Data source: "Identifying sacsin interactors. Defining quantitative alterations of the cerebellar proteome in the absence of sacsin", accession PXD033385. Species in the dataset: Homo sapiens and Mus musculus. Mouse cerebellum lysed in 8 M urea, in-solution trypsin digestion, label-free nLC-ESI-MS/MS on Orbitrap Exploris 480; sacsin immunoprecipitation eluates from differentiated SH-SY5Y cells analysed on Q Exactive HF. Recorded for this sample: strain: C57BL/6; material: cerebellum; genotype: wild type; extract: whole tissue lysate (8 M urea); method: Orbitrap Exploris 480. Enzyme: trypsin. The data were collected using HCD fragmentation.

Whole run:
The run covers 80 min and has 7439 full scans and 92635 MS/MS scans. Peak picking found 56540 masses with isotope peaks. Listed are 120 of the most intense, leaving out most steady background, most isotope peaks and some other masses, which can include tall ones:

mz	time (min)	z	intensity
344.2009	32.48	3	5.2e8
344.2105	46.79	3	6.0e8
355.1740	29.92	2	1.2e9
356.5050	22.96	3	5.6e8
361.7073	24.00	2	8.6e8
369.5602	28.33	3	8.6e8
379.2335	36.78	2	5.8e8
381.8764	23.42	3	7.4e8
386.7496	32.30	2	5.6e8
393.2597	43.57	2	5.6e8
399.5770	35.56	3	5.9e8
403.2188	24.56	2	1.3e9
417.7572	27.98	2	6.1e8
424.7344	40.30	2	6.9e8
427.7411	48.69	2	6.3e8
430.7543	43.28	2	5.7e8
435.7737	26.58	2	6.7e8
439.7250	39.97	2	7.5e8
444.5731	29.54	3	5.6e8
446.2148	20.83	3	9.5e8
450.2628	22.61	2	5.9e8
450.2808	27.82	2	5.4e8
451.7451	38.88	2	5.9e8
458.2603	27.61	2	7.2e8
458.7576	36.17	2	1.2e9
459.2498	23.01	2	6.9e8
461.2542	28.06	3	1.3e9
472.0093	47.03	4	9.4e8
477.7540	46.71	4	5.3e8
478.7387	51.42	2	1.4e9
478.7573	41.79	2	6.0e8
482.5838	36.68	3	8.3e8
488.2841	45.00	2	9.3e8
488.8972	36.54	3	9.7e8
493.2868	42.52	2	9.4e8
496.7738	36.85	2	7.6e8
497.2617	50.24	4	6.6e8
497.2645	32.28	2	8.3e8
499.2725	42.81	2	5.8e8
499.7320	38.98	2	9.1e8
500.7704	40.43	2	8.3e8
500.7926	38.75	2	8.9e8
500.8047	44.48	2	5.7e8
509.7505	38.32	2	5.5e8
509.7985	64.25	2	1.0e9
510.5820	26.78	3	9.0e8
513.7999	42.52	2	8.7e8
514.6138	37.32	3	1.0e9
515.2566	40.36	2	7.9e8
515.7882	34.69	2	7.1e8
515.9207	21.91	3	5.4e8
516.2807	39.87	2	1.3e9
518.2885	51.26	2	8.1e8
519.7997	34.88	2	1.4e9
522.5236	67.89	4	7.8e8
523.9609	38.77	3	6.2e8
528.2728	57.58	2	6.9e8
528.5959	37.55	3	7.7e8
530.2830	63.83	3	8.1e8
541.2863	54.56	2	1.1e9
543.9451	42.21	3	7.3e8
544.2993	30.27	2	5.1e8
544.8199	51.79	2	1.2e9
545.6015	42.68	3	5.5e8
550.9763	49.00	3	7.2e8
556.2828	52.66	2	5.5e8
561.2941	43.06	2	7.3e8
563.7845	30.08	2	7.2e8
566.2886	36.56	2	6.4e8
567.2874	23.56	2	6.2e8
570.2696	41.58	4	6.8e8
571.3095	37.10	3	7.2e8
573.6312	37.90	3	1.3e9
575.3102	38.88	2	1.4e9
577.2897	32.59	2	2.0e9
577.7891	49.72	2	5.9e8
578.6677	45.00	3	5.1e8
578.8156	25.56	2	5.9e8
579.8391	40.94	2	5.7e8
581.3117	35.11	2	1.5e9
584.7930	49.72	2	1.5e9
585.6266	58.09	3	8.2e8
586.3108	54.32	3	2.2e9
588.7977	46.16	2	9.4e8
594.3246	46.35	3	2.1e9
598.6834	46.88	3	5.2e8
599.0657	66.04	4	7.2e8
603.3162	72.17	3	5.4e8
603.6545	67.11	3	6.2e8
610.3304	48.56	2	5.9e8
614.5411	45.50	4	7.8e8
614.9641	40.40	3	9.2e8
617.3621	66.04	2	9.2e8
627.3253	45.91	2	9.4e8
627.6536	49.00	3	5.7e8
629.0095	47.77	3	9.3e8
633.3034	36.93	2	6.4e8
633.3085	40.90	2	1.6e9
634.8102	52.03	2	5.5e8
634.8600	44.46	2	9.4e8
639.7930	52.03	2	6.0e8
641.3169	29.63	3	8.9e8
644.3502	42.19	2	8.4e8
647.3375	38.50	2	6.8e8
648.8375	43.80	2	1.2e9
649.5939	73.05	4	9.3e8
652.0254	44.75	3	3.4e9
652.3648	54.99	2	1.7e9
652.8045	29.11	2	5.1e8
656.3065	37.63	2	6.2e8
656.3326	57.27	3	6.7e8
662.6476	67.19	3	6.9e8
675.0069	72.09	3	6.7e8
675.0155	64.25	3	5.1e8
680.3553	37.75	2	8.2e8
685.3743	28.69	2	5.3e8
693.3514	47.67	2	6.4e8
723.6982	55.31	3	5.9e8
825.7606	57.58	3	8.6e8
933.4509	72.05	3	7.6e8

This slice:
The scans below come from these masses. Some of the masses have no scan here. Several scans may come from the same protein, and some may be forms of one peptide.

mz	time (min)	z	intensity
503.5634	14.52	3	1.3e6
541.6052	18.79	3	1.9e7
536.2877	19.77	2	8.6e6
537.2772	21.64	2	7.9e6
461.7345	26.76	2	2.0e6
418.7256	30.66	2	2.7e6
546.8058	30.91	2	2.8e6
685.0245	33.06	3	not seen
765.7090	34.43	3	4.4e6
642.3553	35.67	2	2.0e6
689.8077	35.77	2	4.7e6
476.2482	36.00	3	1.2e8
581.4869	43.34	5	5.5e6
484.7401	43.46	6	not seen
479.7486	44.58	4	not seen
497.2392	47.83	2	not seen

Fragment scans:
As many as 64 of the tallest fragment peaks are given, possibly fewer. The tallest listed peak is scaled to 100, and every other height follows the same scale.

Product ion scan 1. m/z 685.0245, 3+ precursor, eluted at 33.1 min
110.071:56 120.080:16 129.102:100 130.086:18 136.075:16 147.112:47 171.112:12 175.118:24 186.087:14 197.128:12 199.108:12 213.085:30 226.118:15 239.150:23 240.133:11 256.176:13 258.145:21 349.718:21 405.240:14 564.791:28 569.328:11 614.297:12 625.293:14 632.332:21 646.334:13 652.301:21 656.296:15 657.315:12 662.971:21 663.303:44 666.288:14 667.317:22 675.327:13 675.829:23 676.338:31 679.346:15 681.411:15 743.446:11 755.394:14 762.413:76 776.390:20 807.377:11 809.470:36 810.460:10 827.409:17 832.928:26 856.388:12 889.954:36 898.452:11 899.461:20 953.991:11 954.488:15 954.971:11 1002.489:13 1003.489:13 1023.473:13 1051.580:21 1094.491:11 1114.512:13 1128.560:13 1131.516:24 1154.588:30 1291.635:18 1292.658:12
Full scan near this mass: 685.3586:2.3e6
Assigned peaks: y1 +K = 147.112, y6 = 762.413, y7 +H = 899.461, y8 +C = 1002.489, y9 +E = 1131.516, b2 +VR = 256.176, b6 = 681.411, b7 +Q = 809.470, b7++ = 405.240, b9 +IE = 1051.580, b10 +C = 1154.588, b11 +H = 1291.635, b11++ = 646.334, b13++ +PY = 776.390, b14++ +L = 832.928, b15++ +N = 889.954, b16++ +Q = 953.991, y1-H2O = 129.102, y1-NH3 = 130.086, y2-NH3 = 258.145, y9-NH3 = 1114.512, y10-NH3++ = 614.297, b2-NH3 = 239.150, b2-NH3++ = 120.080, p-NH3+++ = 679.346, H immonium = 110.071, Y immonium = 136.075, b16++ 13C = 954.488, y8 13C = 1003.489
Ranked matches:
1. VRPITNQIECHPYLNQK (prob. 0.99)

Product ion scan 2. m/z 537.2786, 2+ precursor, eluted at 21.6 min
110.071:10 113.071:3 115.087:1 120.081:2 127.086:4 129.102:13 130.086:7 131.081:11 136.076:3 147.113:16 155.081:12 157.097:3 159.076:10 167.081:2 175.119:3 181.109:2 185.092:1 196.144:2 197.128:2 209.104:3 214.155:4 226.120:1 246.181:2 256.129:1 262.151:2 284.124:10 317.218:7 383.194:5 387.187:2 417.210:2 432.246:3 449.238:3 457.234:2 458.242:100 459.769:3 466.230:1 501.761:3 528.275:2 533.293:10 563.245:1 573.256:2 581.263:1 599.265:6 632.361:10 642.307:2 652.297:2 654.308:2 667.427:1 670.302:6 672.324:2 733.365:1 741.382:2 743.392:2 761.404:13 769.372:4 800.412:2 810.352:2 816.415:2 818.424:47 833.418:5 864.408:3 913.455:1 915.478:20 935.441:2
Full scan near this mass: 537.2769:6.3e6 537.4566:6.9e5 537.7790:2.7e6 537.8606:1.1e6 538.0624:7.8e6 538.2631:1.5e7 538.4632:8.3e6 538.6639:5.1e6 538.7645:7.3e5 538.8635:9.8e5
Assigned peaks: y1 +K = 147.113, y2 +V = 246.181, y3 +A = 317.218, y4 +D = 432.246, y5 +T = 533.293, y6 +V = 632.361, y7 +E = 761.404, y8 +G = 818.424, y9 +P = 915.478, y9++ = 458.242, y10++ +S = 501.761, b2 +AS = 159.076, b3 +P = 256.129, b7 = 642.307, y1-H2O = 129.102, y1-NH3 = 130.086, y7-H2O = 743.392, y8-H2O = 800.412, y9-H2O++ = 449.238, a2 = 131.081, p-H2O++ = 528.275, int. PG-CO = 127.086, int. PG = 155.081, int. SP-CO = 157.097, int. SP-H2O = 167.081, int. SP = 185.092, int. PGE = 284.124, int. PGEV = 383.194, int. GEVT = 387.187, int. PGEVTD = 599.265
Ranked matches:
1. ASPGEVTDAVK (prob. 0.99)

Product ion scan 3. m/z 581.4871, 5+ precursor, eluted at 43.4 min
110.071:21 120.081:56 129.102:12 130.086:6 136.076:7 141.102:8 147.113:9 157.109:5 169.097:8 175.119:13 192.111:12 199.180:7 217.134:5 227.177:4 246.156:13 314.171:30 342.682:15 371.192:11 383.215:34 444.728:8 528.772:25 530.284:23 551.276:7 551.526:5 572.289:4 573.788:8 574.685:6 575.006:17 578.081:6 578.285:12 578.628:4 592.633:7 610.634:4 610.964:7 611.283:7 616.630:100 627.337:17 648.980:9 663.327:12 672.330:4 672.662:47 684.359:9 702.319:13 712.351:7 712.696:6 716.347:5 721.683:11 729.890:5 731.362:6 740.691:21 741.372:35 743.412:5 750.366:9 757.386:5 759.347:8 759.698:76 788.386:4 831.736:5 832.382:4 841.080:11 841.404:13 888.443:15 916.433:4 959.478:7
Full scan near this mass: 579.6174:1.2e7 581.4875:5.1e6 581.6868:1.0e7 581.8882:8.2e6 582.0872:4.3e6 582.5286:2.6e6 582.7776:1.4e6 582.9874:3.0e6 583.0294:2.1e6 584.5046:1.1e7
Assigned peaks: y1 +R = 175.119, y2 +A = 246.156, y3 +H = 383.215, y3++ = 192.111, y4 +F = 530.284, y5 +P = 627.337, y5++ = 314.171, y6 +G = 684.359, y6++ = 342.682, y7 +G = 741.372, y7++ = 371.192, y8 +F = 888.443, y8++ = 444.728, y9 +A = 959.478, y10++ +P = 528.772, y26+++ = 916.433, b6 = 702.319, b7 +G = 759.347, b14++ = 731.362, b16+++ +RD = 578.285, b17+++ +D = 616.630, b18+++ +P = 648.980, b19+++ +A = 672.662, b20+++ +F = 721.683, b21+++ +G = 740.691, b22+++ +G = 759.698, b24+++ +PF = 841.080, y1-H2O = 157.109, p-NH3^5 = 578.081, int. PA-CO = 141.102, int. PA = 169.097, H immonium = 110.071, F immonium = 120.081, Y immonium = 136.076
Ranked matches:
1. RPEGFDGLGYRGGVRDDPAFGGPFHAR (prob. 0.99)

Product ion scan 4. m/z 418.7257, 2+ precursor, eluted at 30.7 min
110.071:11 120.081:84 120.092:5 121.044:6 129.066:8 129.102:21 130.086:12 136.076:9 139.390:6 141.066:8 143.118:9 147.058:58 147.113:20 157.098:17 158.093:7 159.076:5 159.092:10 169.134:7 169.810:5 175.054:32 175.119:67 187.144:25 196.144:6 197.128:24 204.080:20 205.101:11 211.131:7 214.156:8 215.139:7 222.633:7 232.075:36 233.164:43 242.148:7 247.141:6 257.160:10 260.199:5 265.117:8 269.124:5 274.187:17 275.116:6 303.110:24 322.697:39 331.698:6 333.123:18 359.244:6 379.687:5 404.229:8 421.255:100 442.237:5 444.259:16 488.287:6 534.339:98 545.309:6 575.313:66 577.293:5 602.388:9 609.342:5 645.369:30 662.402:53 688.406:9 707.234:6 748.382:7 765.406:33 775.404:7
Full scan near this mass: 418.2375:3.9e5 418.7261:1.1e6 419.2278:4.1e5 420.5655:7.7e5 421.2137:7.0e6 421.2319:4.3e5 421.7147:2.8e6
Assigned peaks: y1 +R = 175.119, y2 +V = 274.187, y3 +F = 421.255, y4 +I = 534.339, y5 +Q = 662.402, y6 +C = 765.406, b2 +AC = 175.054, b3 +Q = 303.110, y1-NH3 = 158.093, y2-NH3 = 257.160, y3-NH3 = 404.229, y5-NH3 = 645.369, y6-NH3 = 748.382, a2 = 147.058, a3 = 275.116, int. CQ-CO = 204.080, int. QI-CO = 214.156, int. CQ = 232.075, int. QI = 242.148, int. FV = 247.141, int. QIFV = 488.287, F immonium = 120.081
Ranked matches:
1. ACQIFVR (prob. 0.99)

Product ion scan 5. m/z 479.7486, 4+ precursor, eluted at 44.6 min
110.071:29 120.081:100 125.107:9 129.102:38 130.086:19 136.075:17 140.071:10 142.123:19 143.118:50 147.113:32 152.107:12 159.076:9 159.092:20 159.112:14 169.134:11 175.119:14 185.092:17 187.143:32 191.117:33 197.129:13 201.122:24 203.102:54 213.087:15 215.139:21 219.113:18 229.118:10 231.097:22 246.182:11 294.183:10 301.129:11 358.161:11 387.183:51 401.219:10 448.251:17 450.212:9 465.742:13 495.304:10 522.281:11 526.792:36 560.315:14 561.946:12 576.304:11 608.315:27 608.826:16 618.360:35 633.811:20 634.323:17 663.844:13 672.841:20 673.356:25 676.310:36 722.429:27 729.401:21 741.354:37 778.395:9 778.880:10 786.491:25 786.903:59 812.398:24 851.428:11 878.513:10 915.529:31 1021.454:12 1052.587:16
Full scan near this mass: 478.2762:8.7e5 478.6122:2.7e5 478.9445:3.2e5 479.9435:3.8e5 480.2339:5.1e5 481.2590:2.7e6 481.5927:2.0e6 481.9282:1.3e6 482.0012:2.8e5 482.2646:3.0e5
Assigned peaks: y1 +K = 147.113, y5 = 560.315, y7 +LL = 786.491, y8 +E = 915.529, y9 +H = 1052.587, y9++ = 526.792, y11++ +EY = 672.841, y12++ +L = 729.401, y13++ +D = 786.903, y14++ +E = 851.428, b2 +LT = 215.139, y1-H2O = 129.102, y1-NH3 = 130.086, y2-NH3 = 201.122, y11-H2O++ = 663.844, y13-NH3++ = 778.395, b2-H2O = 197.129, a2 = 187.143, int. EDL = 358.161, H immonium = 110.071, Y immonium = 136.075
Ranked matches:
1. LTEDLEYHELLDRAAK (prob. 0.99)

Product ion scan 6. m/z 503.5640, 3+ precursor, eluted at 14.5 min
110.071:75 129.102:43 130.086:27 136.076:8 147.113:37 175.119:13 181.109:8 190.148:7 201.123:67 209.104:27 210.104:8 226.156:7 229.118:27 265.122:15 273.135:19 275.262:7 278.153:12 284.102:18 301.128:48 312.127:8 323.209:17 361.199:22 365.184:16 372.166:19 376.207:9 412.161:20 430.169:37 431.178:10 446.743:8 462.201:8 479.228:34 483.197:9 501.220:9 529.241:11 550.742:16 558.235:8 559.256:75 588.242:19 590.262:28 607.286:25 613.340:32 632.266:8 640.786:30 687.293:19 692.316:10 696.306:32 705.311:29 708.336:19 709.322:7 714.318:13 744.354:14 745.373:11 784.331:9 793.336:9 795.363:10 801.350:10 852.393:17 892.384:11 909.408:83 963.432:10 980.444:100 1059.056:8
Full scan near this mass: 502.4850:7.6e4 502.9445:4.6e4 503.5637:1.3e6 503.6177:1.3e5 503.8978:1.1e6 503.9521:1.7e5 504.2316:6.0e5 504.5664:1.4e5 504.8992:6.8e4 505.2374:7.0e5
Assigned peaks: y1 +K = 147.113, y2 +M = 278.153, y3 +S = 365.184, y4 +N = 479.228, y5 +Q = 607.286, y6 +T = 708.336, y7 +S = 795.363, y8 +G = 852.393, y9 +G = 909.408, y10 +A = 980.444, y11++ +H = 559.256, y12++ +Y = 640.786, y13++ +E = 705.311, b2 +VE = 229.118, b4 +YH = 529.241, b4++ = 265.122, b7 +AGG = 714.318, b8 +S = 801.350, y1-H2O = 129.102, y1-NH3 = 130.086, y4-NH3 = 462.201, y5-NH3 = 590.262, y9-NH3 = 892.384, y11-NH3++ = 550.742, b7-H2O = 696.306, a2 = 201.123, int. HA-CO = 181.109, int. HA = 209.104, int. YH-CO = 273.135, int. YH = 301.128, int. YHA = 372.166, int. EYH-H2O = 412.161, int. EYH = 430.169, H immonium = 110.071, Y immonium = 136.076, int. HA 13C = 210.104
Ranked matches:
1. VEYHAGGSTQNSMK (prob. 0.99)

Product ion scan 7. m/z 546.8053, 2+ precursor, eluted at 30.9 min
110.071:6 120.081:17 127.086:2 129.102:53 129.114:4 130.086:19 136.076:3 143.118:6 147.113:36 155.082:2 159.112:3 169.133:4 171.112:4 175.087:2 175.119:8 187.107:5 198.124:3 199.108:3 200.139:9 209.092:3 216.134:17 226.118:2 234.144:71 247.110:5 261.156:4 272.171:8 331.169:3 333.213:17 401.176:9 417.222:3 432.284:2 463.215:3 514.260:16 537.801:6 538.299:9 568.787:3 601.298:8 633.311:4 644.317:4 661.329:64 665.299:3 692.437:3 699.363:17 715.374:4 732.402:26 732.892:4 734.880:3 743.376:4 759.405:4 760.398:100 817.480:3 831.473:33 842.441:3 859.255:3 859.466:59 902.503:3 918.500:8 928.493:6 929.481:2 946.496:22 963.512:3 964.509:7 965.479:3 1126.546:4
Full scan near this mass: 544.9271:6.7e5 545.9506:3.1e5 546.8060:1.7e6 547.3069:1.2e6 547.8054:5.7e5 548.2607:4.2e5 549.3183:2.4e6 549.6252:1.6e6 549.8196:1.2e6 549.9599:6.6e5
Assigned peaks: y1 +K = 147.113, y2 +S = 234.144, y3 +V = 333.213, y4 +V = 432.284, y6 +LF = 692.437, b3 +RED = 401.176, b4 +L = 514.260, b5 +F = 661.329, b5++ = 331.169, b6 +V = 760.398, b7 +V = 859.466, b8 +S = 946.496, y1-H2O = 129.102, y1-NH3 = 130.086, y2-H2O = 216.134, y8-H2O = 918.500, b6-NH3 = 743.376, b7-NH3 = 842.441, b8-H2O = 928.493, b8-NH3 = 929.481, a1 = 129.114, a6 = 732.402, a7 = 831.473, p-H2O++ = 537.801, int. VS-CO = 159.112, int. VS = 187.107, F immonium = 120.081
Ranked matches:
1. REDLFVVSK (prob. 0.99)

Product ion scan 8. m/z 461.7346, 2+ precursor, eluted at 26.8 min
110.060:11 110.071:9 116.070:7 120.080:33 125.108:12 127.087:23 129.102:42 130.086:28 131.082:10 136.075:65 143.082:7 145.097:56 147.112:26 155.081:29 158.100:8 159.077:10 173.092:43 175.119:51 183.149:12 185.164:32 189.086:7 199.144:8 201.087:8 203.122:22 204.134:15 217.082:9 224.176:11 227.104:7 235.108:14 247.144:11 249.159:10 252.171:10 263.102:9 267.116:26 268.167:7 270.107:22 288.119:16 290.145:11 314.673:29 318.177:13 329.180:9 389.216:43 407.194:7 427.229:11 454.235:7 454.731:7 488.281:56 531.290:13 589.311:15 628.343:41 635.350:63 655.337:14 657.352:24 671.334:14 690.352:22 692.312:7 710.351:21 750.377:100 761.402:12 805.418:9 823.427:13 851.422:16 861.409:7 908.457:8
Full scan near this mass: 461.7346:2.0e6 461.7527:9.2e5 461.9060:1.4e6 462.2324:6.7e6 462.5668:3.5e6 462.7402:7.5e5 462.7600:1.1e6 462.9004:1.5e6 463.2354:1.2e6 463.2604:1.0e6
Assigned peaks: y1 +R = 175.119, y2 +D = 290.145, y3 +V = 389.216, y4 +V = 488.281, y5 +F = 635.350, y5++ = 318.177, y6 +D = 750.377, y7 +T = 851.422, b2 +AT = 173.092, b3 +D = 288.119, b2-H2O = 155.081, b3-H2O = 270.107, a2 = 145.097, int. TD-CO = 189.086, int. VV = 199.144, int. TD = 217.082, int. DF-CO = 235.108, int. FV = 247.144, int. DF = 263.102, F immonium = 120.080
Ranked matches:
1. ATDFVVDR (prob. 0.99)

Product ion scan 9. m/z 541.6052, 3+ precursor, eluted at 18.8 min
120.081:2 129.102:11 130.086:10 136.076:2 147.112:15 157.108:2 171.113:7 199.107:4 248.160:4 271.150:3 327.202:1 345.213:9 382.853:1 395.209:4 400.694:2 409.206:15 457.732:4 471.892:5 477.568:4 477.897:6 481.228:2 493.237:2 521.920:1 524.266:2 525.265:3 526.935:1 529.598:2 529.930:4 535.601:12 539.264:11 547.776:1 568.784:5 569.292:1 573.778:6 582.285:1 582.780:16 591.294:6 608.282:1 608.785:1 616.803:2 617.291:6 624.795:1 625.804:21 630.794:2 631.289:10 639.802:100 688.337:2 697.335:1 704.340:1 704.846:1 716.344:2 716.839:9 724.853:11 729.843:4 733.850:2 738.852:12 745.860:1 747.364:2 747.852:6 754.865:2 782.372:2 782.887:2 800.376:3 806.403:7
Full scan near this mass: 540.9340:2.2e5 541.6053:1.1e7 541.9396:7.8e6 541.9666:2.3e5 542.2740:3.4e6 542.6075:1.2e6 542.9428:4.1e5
Assigned peaks: y1 +K = 147.112, y2 +T = 248.160, y3 +P = 345.213, y7 = 806.403, y13++ = 733.850, b3 +RGG = 271.150, b7++ = 409.206, b8++ +P = 457.732, b9++ +Y = 539.264, b10++ +S = 582.780, b11++ +N = 639.802, b13++ +PT = 738.852, y1-H2O = 129.102, y1-NH3 = 130.086, y3-H2O = 327.202, y13-H2O++ = 724.853, b5-NH3 = 524.266, b7-NH3 = 800.376, b7-NH3++ = 400.694, b10-H2O++ = 573.778, b11-H2O++ = 630.794, b11-NH3++ = 631.289, b13-H2O++ = 729.843, p-H2O+++ = 535.601, int. PT-CO = 171.113, int. PT = 199.107, F immonium = 120.081, Y immonium = 136.076
Ranked matches:
1. RGGNRFEPYSNPTK (prob. 0.99)

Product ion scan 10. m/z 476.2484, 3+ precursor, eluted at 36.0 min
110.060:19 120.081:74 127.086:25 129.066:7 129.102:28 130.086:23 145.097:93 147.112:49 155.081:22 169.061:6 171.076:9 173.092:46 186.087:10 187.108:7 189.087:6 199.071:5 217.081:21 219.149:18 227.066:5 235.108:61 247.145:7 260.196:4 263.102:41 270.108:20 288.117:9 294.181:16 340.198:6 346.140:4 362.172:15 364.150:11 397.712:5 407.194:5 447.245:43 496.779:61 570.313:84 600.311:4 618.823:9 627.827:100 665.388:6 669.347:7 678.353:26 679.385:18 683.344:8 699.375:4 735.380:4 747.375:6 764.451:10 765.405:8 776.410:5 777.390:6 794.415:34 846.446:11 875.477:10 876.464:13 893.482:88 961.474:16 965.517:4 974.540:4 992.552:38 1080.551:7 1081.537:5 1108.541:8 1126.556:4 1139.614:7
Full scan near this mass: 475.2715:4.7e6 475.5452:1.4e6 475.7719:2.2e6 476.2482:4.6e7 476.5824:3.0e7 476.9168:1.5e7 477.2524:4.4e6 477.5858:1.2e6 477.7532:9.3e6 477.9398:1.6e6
Against scan 8, this peptide measures about 504.27 Da heavier. Shared peaks include scan 8's b2 and b3. Moved by the same mass: scan 8's y1 to 679.385 (y6 here), y2 to 794.415 (y7 here), y3 to 893.482 (y8 here), y4 to 992.552 (y9 here), y5 to 1139.614 (y10 here).
Assigned peaks: y1 +K = 147.112, y2 +F = 294.181, y6 = 679.385, y6++ = 340.198, y7 +D = 794.415, y7++ = 397.712, y8 +V = 893.482, y8++ = 447.245, y9 +V = 992.552, y9++ = 496.779, y10 +F = 1139.614, y10++ = 570.313, y11++ +D = 627.827, y12++ +T = 678.353, b2 +AT = 173.092, b3 +D = 288.117, y1-H2O = 129.102, y1-NH3 = 130.086, y7-H2O = 776.410, y7-NH3 = 777.390, y8-H2O = 875.477, y8-NH3 = 876.464, y9-H2O = 974.540, y11-H2O++ = 618.823, y12-H2O++ = 669.347, b2-H2O = 155.081, b3-H2O = 270.108, a2 = 145.097, int. AG = 129.066, int. TD-CO = 189.087, int. TD-H2O = 199.071, int. TD = 217.081, int. FV-CO = 219.149, int. DF-CO = 235.108, int. FV = 247.145, int. DF = 263.102, int. TDF-H2O = 346.140, int. DFV = 362.172, int. TDF = 364.150, F immonium = 120.081
Ranked matches:
1. ATDFVVDRAGTFK (prob. 0.99)

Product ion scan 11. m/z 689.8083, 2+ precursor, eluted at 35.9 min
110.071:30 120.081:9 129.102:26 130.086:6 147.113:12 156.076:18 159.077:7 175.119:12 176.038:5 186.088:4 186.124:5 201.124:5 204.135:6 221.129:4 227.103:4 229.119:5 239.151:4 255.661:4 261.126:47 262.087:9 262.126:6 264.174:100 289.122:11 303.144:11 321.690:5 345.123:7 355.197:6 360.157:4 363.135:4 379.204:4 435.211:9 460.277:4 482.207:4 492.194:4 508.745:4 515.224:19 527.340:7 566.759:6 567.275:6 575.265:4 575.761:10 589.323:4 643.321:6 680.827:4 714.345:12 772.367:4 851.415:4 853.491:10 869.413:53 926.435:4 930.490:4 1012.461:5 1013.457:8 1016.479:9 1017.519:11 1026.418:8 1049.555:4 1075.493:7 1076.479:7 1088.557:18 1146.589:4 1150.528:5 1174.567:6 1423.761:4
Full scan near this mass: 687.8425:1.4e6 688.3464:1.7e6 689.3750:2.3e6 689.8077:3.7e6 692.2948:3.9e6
Assigned peaks: y1 +H = 156.076, y2 +F = 303.144, y4 +PD = 515.224, y5 +K = 643.321, y6 +E = 772.367, y7 +P = 869.413, y7++ = 435.211, y8 +F = 1016.479, y8++ = 508.745, b2 +TG = 159.077, b3 +C = 262.087, b4 +T = 363.135, b10 = 1076.479, y7-H2O = 851.415, b4-H2O = 345.123, b5-H2O = 492.194, int. PEK = 355.197, int. PDF = 360.157, int. PEKPD = 567.275, int. PEKPDF = 714.345, H immonium = 110.071, F immonium = 120.081
Ranked matches:
1. TGCTFPEKPDFH (prob. 0.99)

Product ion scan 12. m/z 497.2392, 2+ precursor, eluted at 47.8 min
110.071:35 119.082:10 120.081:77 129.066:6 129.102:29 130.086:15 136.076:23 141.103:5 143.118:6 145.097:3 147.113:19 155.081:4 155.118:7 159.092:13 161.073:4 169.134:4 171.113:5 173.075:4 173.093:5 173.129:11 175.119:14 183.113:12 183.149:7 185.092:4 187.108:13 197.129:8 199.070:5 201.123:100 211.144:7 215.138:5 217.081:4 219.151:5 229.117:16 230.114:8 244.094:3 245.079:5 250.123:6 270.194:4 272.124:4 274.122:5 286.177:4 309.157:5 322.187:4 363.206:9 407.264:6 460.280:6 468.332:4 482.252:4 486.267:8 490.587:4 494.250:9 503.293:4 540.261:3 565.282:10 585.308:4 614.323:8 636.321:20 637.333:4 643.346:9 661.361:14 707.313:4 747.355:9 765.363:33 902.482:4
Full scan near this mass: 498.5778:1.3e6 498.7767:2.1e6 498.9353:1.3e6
Assigned peaks: y1 +K = 147.113, y2 +C = 250.123, y3 +L = 363.206, y4 +M = 494.250, y5 +A = 565.282, y6 +A = 636.321, y7 +E = 765.363, b2 +DL = 229.117, y1-H2O = 129.102, y1-NH3 = 130.086, y7-H2O = 747.355, a2 = 201.123, int. EAA = 272.124, int. AAM = 274.122
Ranked matches:
1. DLEAAMLCK (prob. 0.99)

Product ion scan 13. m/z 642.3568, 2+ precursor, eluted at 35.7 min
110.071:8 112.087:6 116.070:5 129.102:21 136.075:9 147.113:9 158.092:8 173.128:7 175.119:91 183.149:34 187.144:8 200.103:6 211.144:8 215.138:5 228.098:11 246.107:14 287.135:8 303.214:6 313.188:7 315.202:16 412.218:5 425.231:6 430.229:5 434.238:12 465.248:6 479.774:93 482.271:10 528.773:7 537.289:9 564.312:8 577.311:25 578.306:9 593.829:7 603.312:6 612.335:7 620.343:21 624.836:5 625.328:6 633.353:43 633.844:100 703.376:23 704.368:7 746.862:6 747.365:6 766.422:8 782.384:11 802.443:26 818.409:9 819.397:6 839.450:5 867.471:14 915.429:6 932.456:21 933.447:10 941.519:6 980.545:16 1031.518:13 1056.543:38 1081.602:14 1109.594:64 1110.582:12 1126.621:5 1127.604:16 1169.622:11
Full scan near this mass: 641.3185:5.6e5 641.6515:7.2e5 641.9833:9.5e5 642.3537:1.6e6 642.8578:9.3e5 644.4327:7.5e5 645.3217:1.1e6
Assigned peaks: y1 +R = 175.119, y6 = 703.376, y7 +V = 802.443, y8++ +R = 479.774, y9++ +D = 537.289, y10++ +I = 593.829, b2 +PI = 211.144, b4 +DR = 482.271, b7 +VGQ = 766.422, b8 +T = 867.471, b8++ = 434.238, b9 +I = 980.545, b10 +E = 1109.594, y1-NH3 = 158.092, y2-NH3 = 287.135, y8-NH3 = 941.519, y9-NH3 = 1056.543, y9-NH3++ = 528.773, y10-NH3 = 1169.622, b4-NH3 = 465.248, b5-NH3 = 564.312, b6-H2O = 620.343, b8-H2O++ = 425.231, a2 = 183.149, a10 = 1081.602, p-H2O++ = 633.353, p-NH3++ = 633.844, int. TI-CO = 187.144, int. TI = 215.138, R-NH3 immonium = 112.087
Ranked matches:
1. PIDRVGQTIER (prob. 0.99)

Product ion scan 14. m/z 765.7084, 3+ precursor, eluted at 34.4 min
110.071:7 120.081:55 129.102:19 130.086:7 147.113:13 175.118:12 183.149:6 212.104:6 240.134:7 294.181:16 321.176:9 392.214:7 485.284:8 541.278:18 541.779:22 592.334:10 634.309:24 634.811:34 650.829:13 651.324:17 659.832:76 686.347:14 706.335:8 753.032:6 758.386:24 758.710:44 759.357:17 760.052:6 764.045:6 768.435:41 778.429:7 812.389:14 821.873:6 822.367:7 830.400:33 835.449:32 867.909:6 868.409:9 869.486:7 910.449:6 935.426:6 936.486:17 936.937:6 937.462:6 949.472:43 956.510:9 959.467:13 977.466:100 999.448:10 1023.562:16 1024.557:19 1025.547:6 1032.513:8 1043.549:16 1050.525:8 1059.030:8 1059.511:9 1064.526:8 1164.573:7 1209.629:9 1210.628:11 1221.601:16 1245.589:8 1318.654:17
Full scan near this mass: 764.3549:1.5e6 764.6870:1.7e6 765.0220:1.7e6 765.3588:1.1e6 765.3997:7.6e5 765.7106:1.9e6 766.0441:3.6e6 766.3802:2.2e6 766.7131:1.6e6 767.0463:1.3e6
Assigned peaks: y1 +K = 147.113, y3 +SS = 321.176, y4 +A = 392.214, y6 +SL = 592.334, y8 +SV = 778.429, y9 +G = 835.449, y10 +T = 936.486, y11 +N = 1050.525, y13 +GG = 1164.573, y14 +G = 1221.601, y15 +P = 1318.654, y15++ = 659.832, b6 = 686.347, b8 +GS = 830.400, b9 +F = 977.466, b13 = 1245.589, b16++ +NTG = 759.357, y1-H2O = 129.102, y1-NH3 = 130.086, y11-H2O = 1032.513, y15-H2O++ = 650.829, y15-NH3++ = 651.324, b8-H2O = 812.389, b9-H2O = 959.467, a9 = 949.472, int. PGG = 212.104, F immonium = 120.081
Ranked matches:
1. VSRVEDGSFPGGGNTGSVSLASSK (prob. 0.99)

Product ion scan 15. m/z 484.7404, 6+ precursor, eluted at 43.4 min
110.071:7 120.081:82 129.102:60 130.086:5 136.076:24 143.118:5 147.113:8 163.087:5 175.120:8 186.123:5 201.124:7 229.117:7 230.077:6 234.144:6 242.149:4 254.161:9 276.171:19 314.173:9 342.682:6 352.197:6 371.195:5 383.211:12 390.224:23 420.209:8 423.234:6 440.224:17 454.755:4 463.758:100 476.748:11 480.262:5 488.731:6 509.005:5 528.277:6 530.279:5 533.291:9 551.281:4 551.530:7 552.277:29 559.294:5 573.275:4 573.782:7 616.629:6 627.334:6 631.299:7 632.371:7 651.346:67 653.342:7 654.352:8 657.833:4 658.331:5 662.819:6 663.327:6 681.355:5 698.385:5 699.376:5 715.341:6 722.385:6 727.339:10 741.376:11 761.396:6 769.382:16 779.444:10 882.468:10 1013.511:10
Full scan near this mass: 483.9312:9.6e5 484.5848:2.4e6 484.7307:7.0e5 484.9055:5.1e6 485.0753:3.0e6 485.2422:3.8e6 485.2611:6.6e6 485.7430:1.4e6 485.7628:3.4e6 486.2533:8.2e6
Same neutral mass as scan 3, in a different charge state and at about the same time. Shared peaks include scan 3's b17+++, y1, y4, y5, y5++, y6++, y7 and y7++.
Assigned peaks: y1 +R = 175.120, y4 +FHA = 530.279, y5 +P = 627.334, y5++ = 314.173, y6++ +G = 342.682, y7 +G = 741.376, y7++ = 371.195, b2 +RP = 254.161, b4 +EG = 440.224, b17+++ = 616.629, H immonium = 110.071, F immonium = 120.081, Y immonium = 136.076
Ranked matches:
1. RPEGFDGLGYRGGVRDDPAFGGPFHAR (prob. 0.90)
Likely also present: LDNVMLDAEGHIK/3 at m/z 485.58, with y1 = 147.113, b2 = 229.117, y6 = 654.352, y7 = 769.382, y8 = 882.468, y9 = 1013.511

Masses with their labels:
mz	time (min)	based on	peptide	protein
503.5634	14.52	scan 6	VEYHAGGSTQNSMK	Adk
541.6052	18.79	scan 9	RGGNRFEPYSNPTK	Hnrnpm
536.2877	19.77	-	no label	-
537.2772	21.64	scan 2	ASPGEVTDAVK	Akr1e2
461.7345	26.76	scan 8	ATDFVVDR	Idh2
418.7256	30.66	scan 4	ACQIFVR	Hnrnpm
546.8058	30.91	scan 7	REDLFVVSK	Akr1e2
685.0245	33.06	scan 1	VRPITNQIECHPYLNQK	Akr1e2
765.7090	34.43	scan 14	VSRVEDGSFPGGGNTGSVSLASSK	Enah
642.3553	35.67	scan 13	PIDRVGQTIER	Hnrnpm
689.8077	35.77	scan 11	TGCTFPEKPDFH	Adk
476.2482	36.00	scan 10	ATDFVVDRAGTFK	Idh2
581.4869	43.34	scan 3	RPEGFDGLGYRGGVRDDPAFGGPFHAR	Slc25a46
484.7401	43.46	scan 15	RPEGFDGLGYRGGVRDDPAFGGPFHAR	Slc25a46
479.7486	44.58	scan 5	LTEDLEYHELLDRAAK	Osbp
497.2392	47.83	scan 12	DLEAAMLCK	Mical3

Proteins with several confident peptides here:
- Scans 1, 2 and 7: 3 peptides of 1,5-anhydro-D-fructose reductase (Akr1e2, Q9DCT1). These scans cover residues 14-24, 61-69 and 169-185 of its 301 residues.
- Scans 4, 9 and 13: 3 peptides of Heterogeneous nuclear ribonucleoprotein M (Hnrnpm, Q9D0E1). These scans cover residues 55-68, 499-509 and 651-657 of its 729 residues.
- Scans 6 and 11: 2 peptides of Adenosine kinase (Adk, P55264). These scans cover residues 74-87 and 350-361 of its 361 residues.
- Scans 8 and 10: 2 peptides of Isocitrate dehydrogenase [NADP], mitochondrial (Idh2, P54071). These scans cover residues 181-193 of its 452 residues.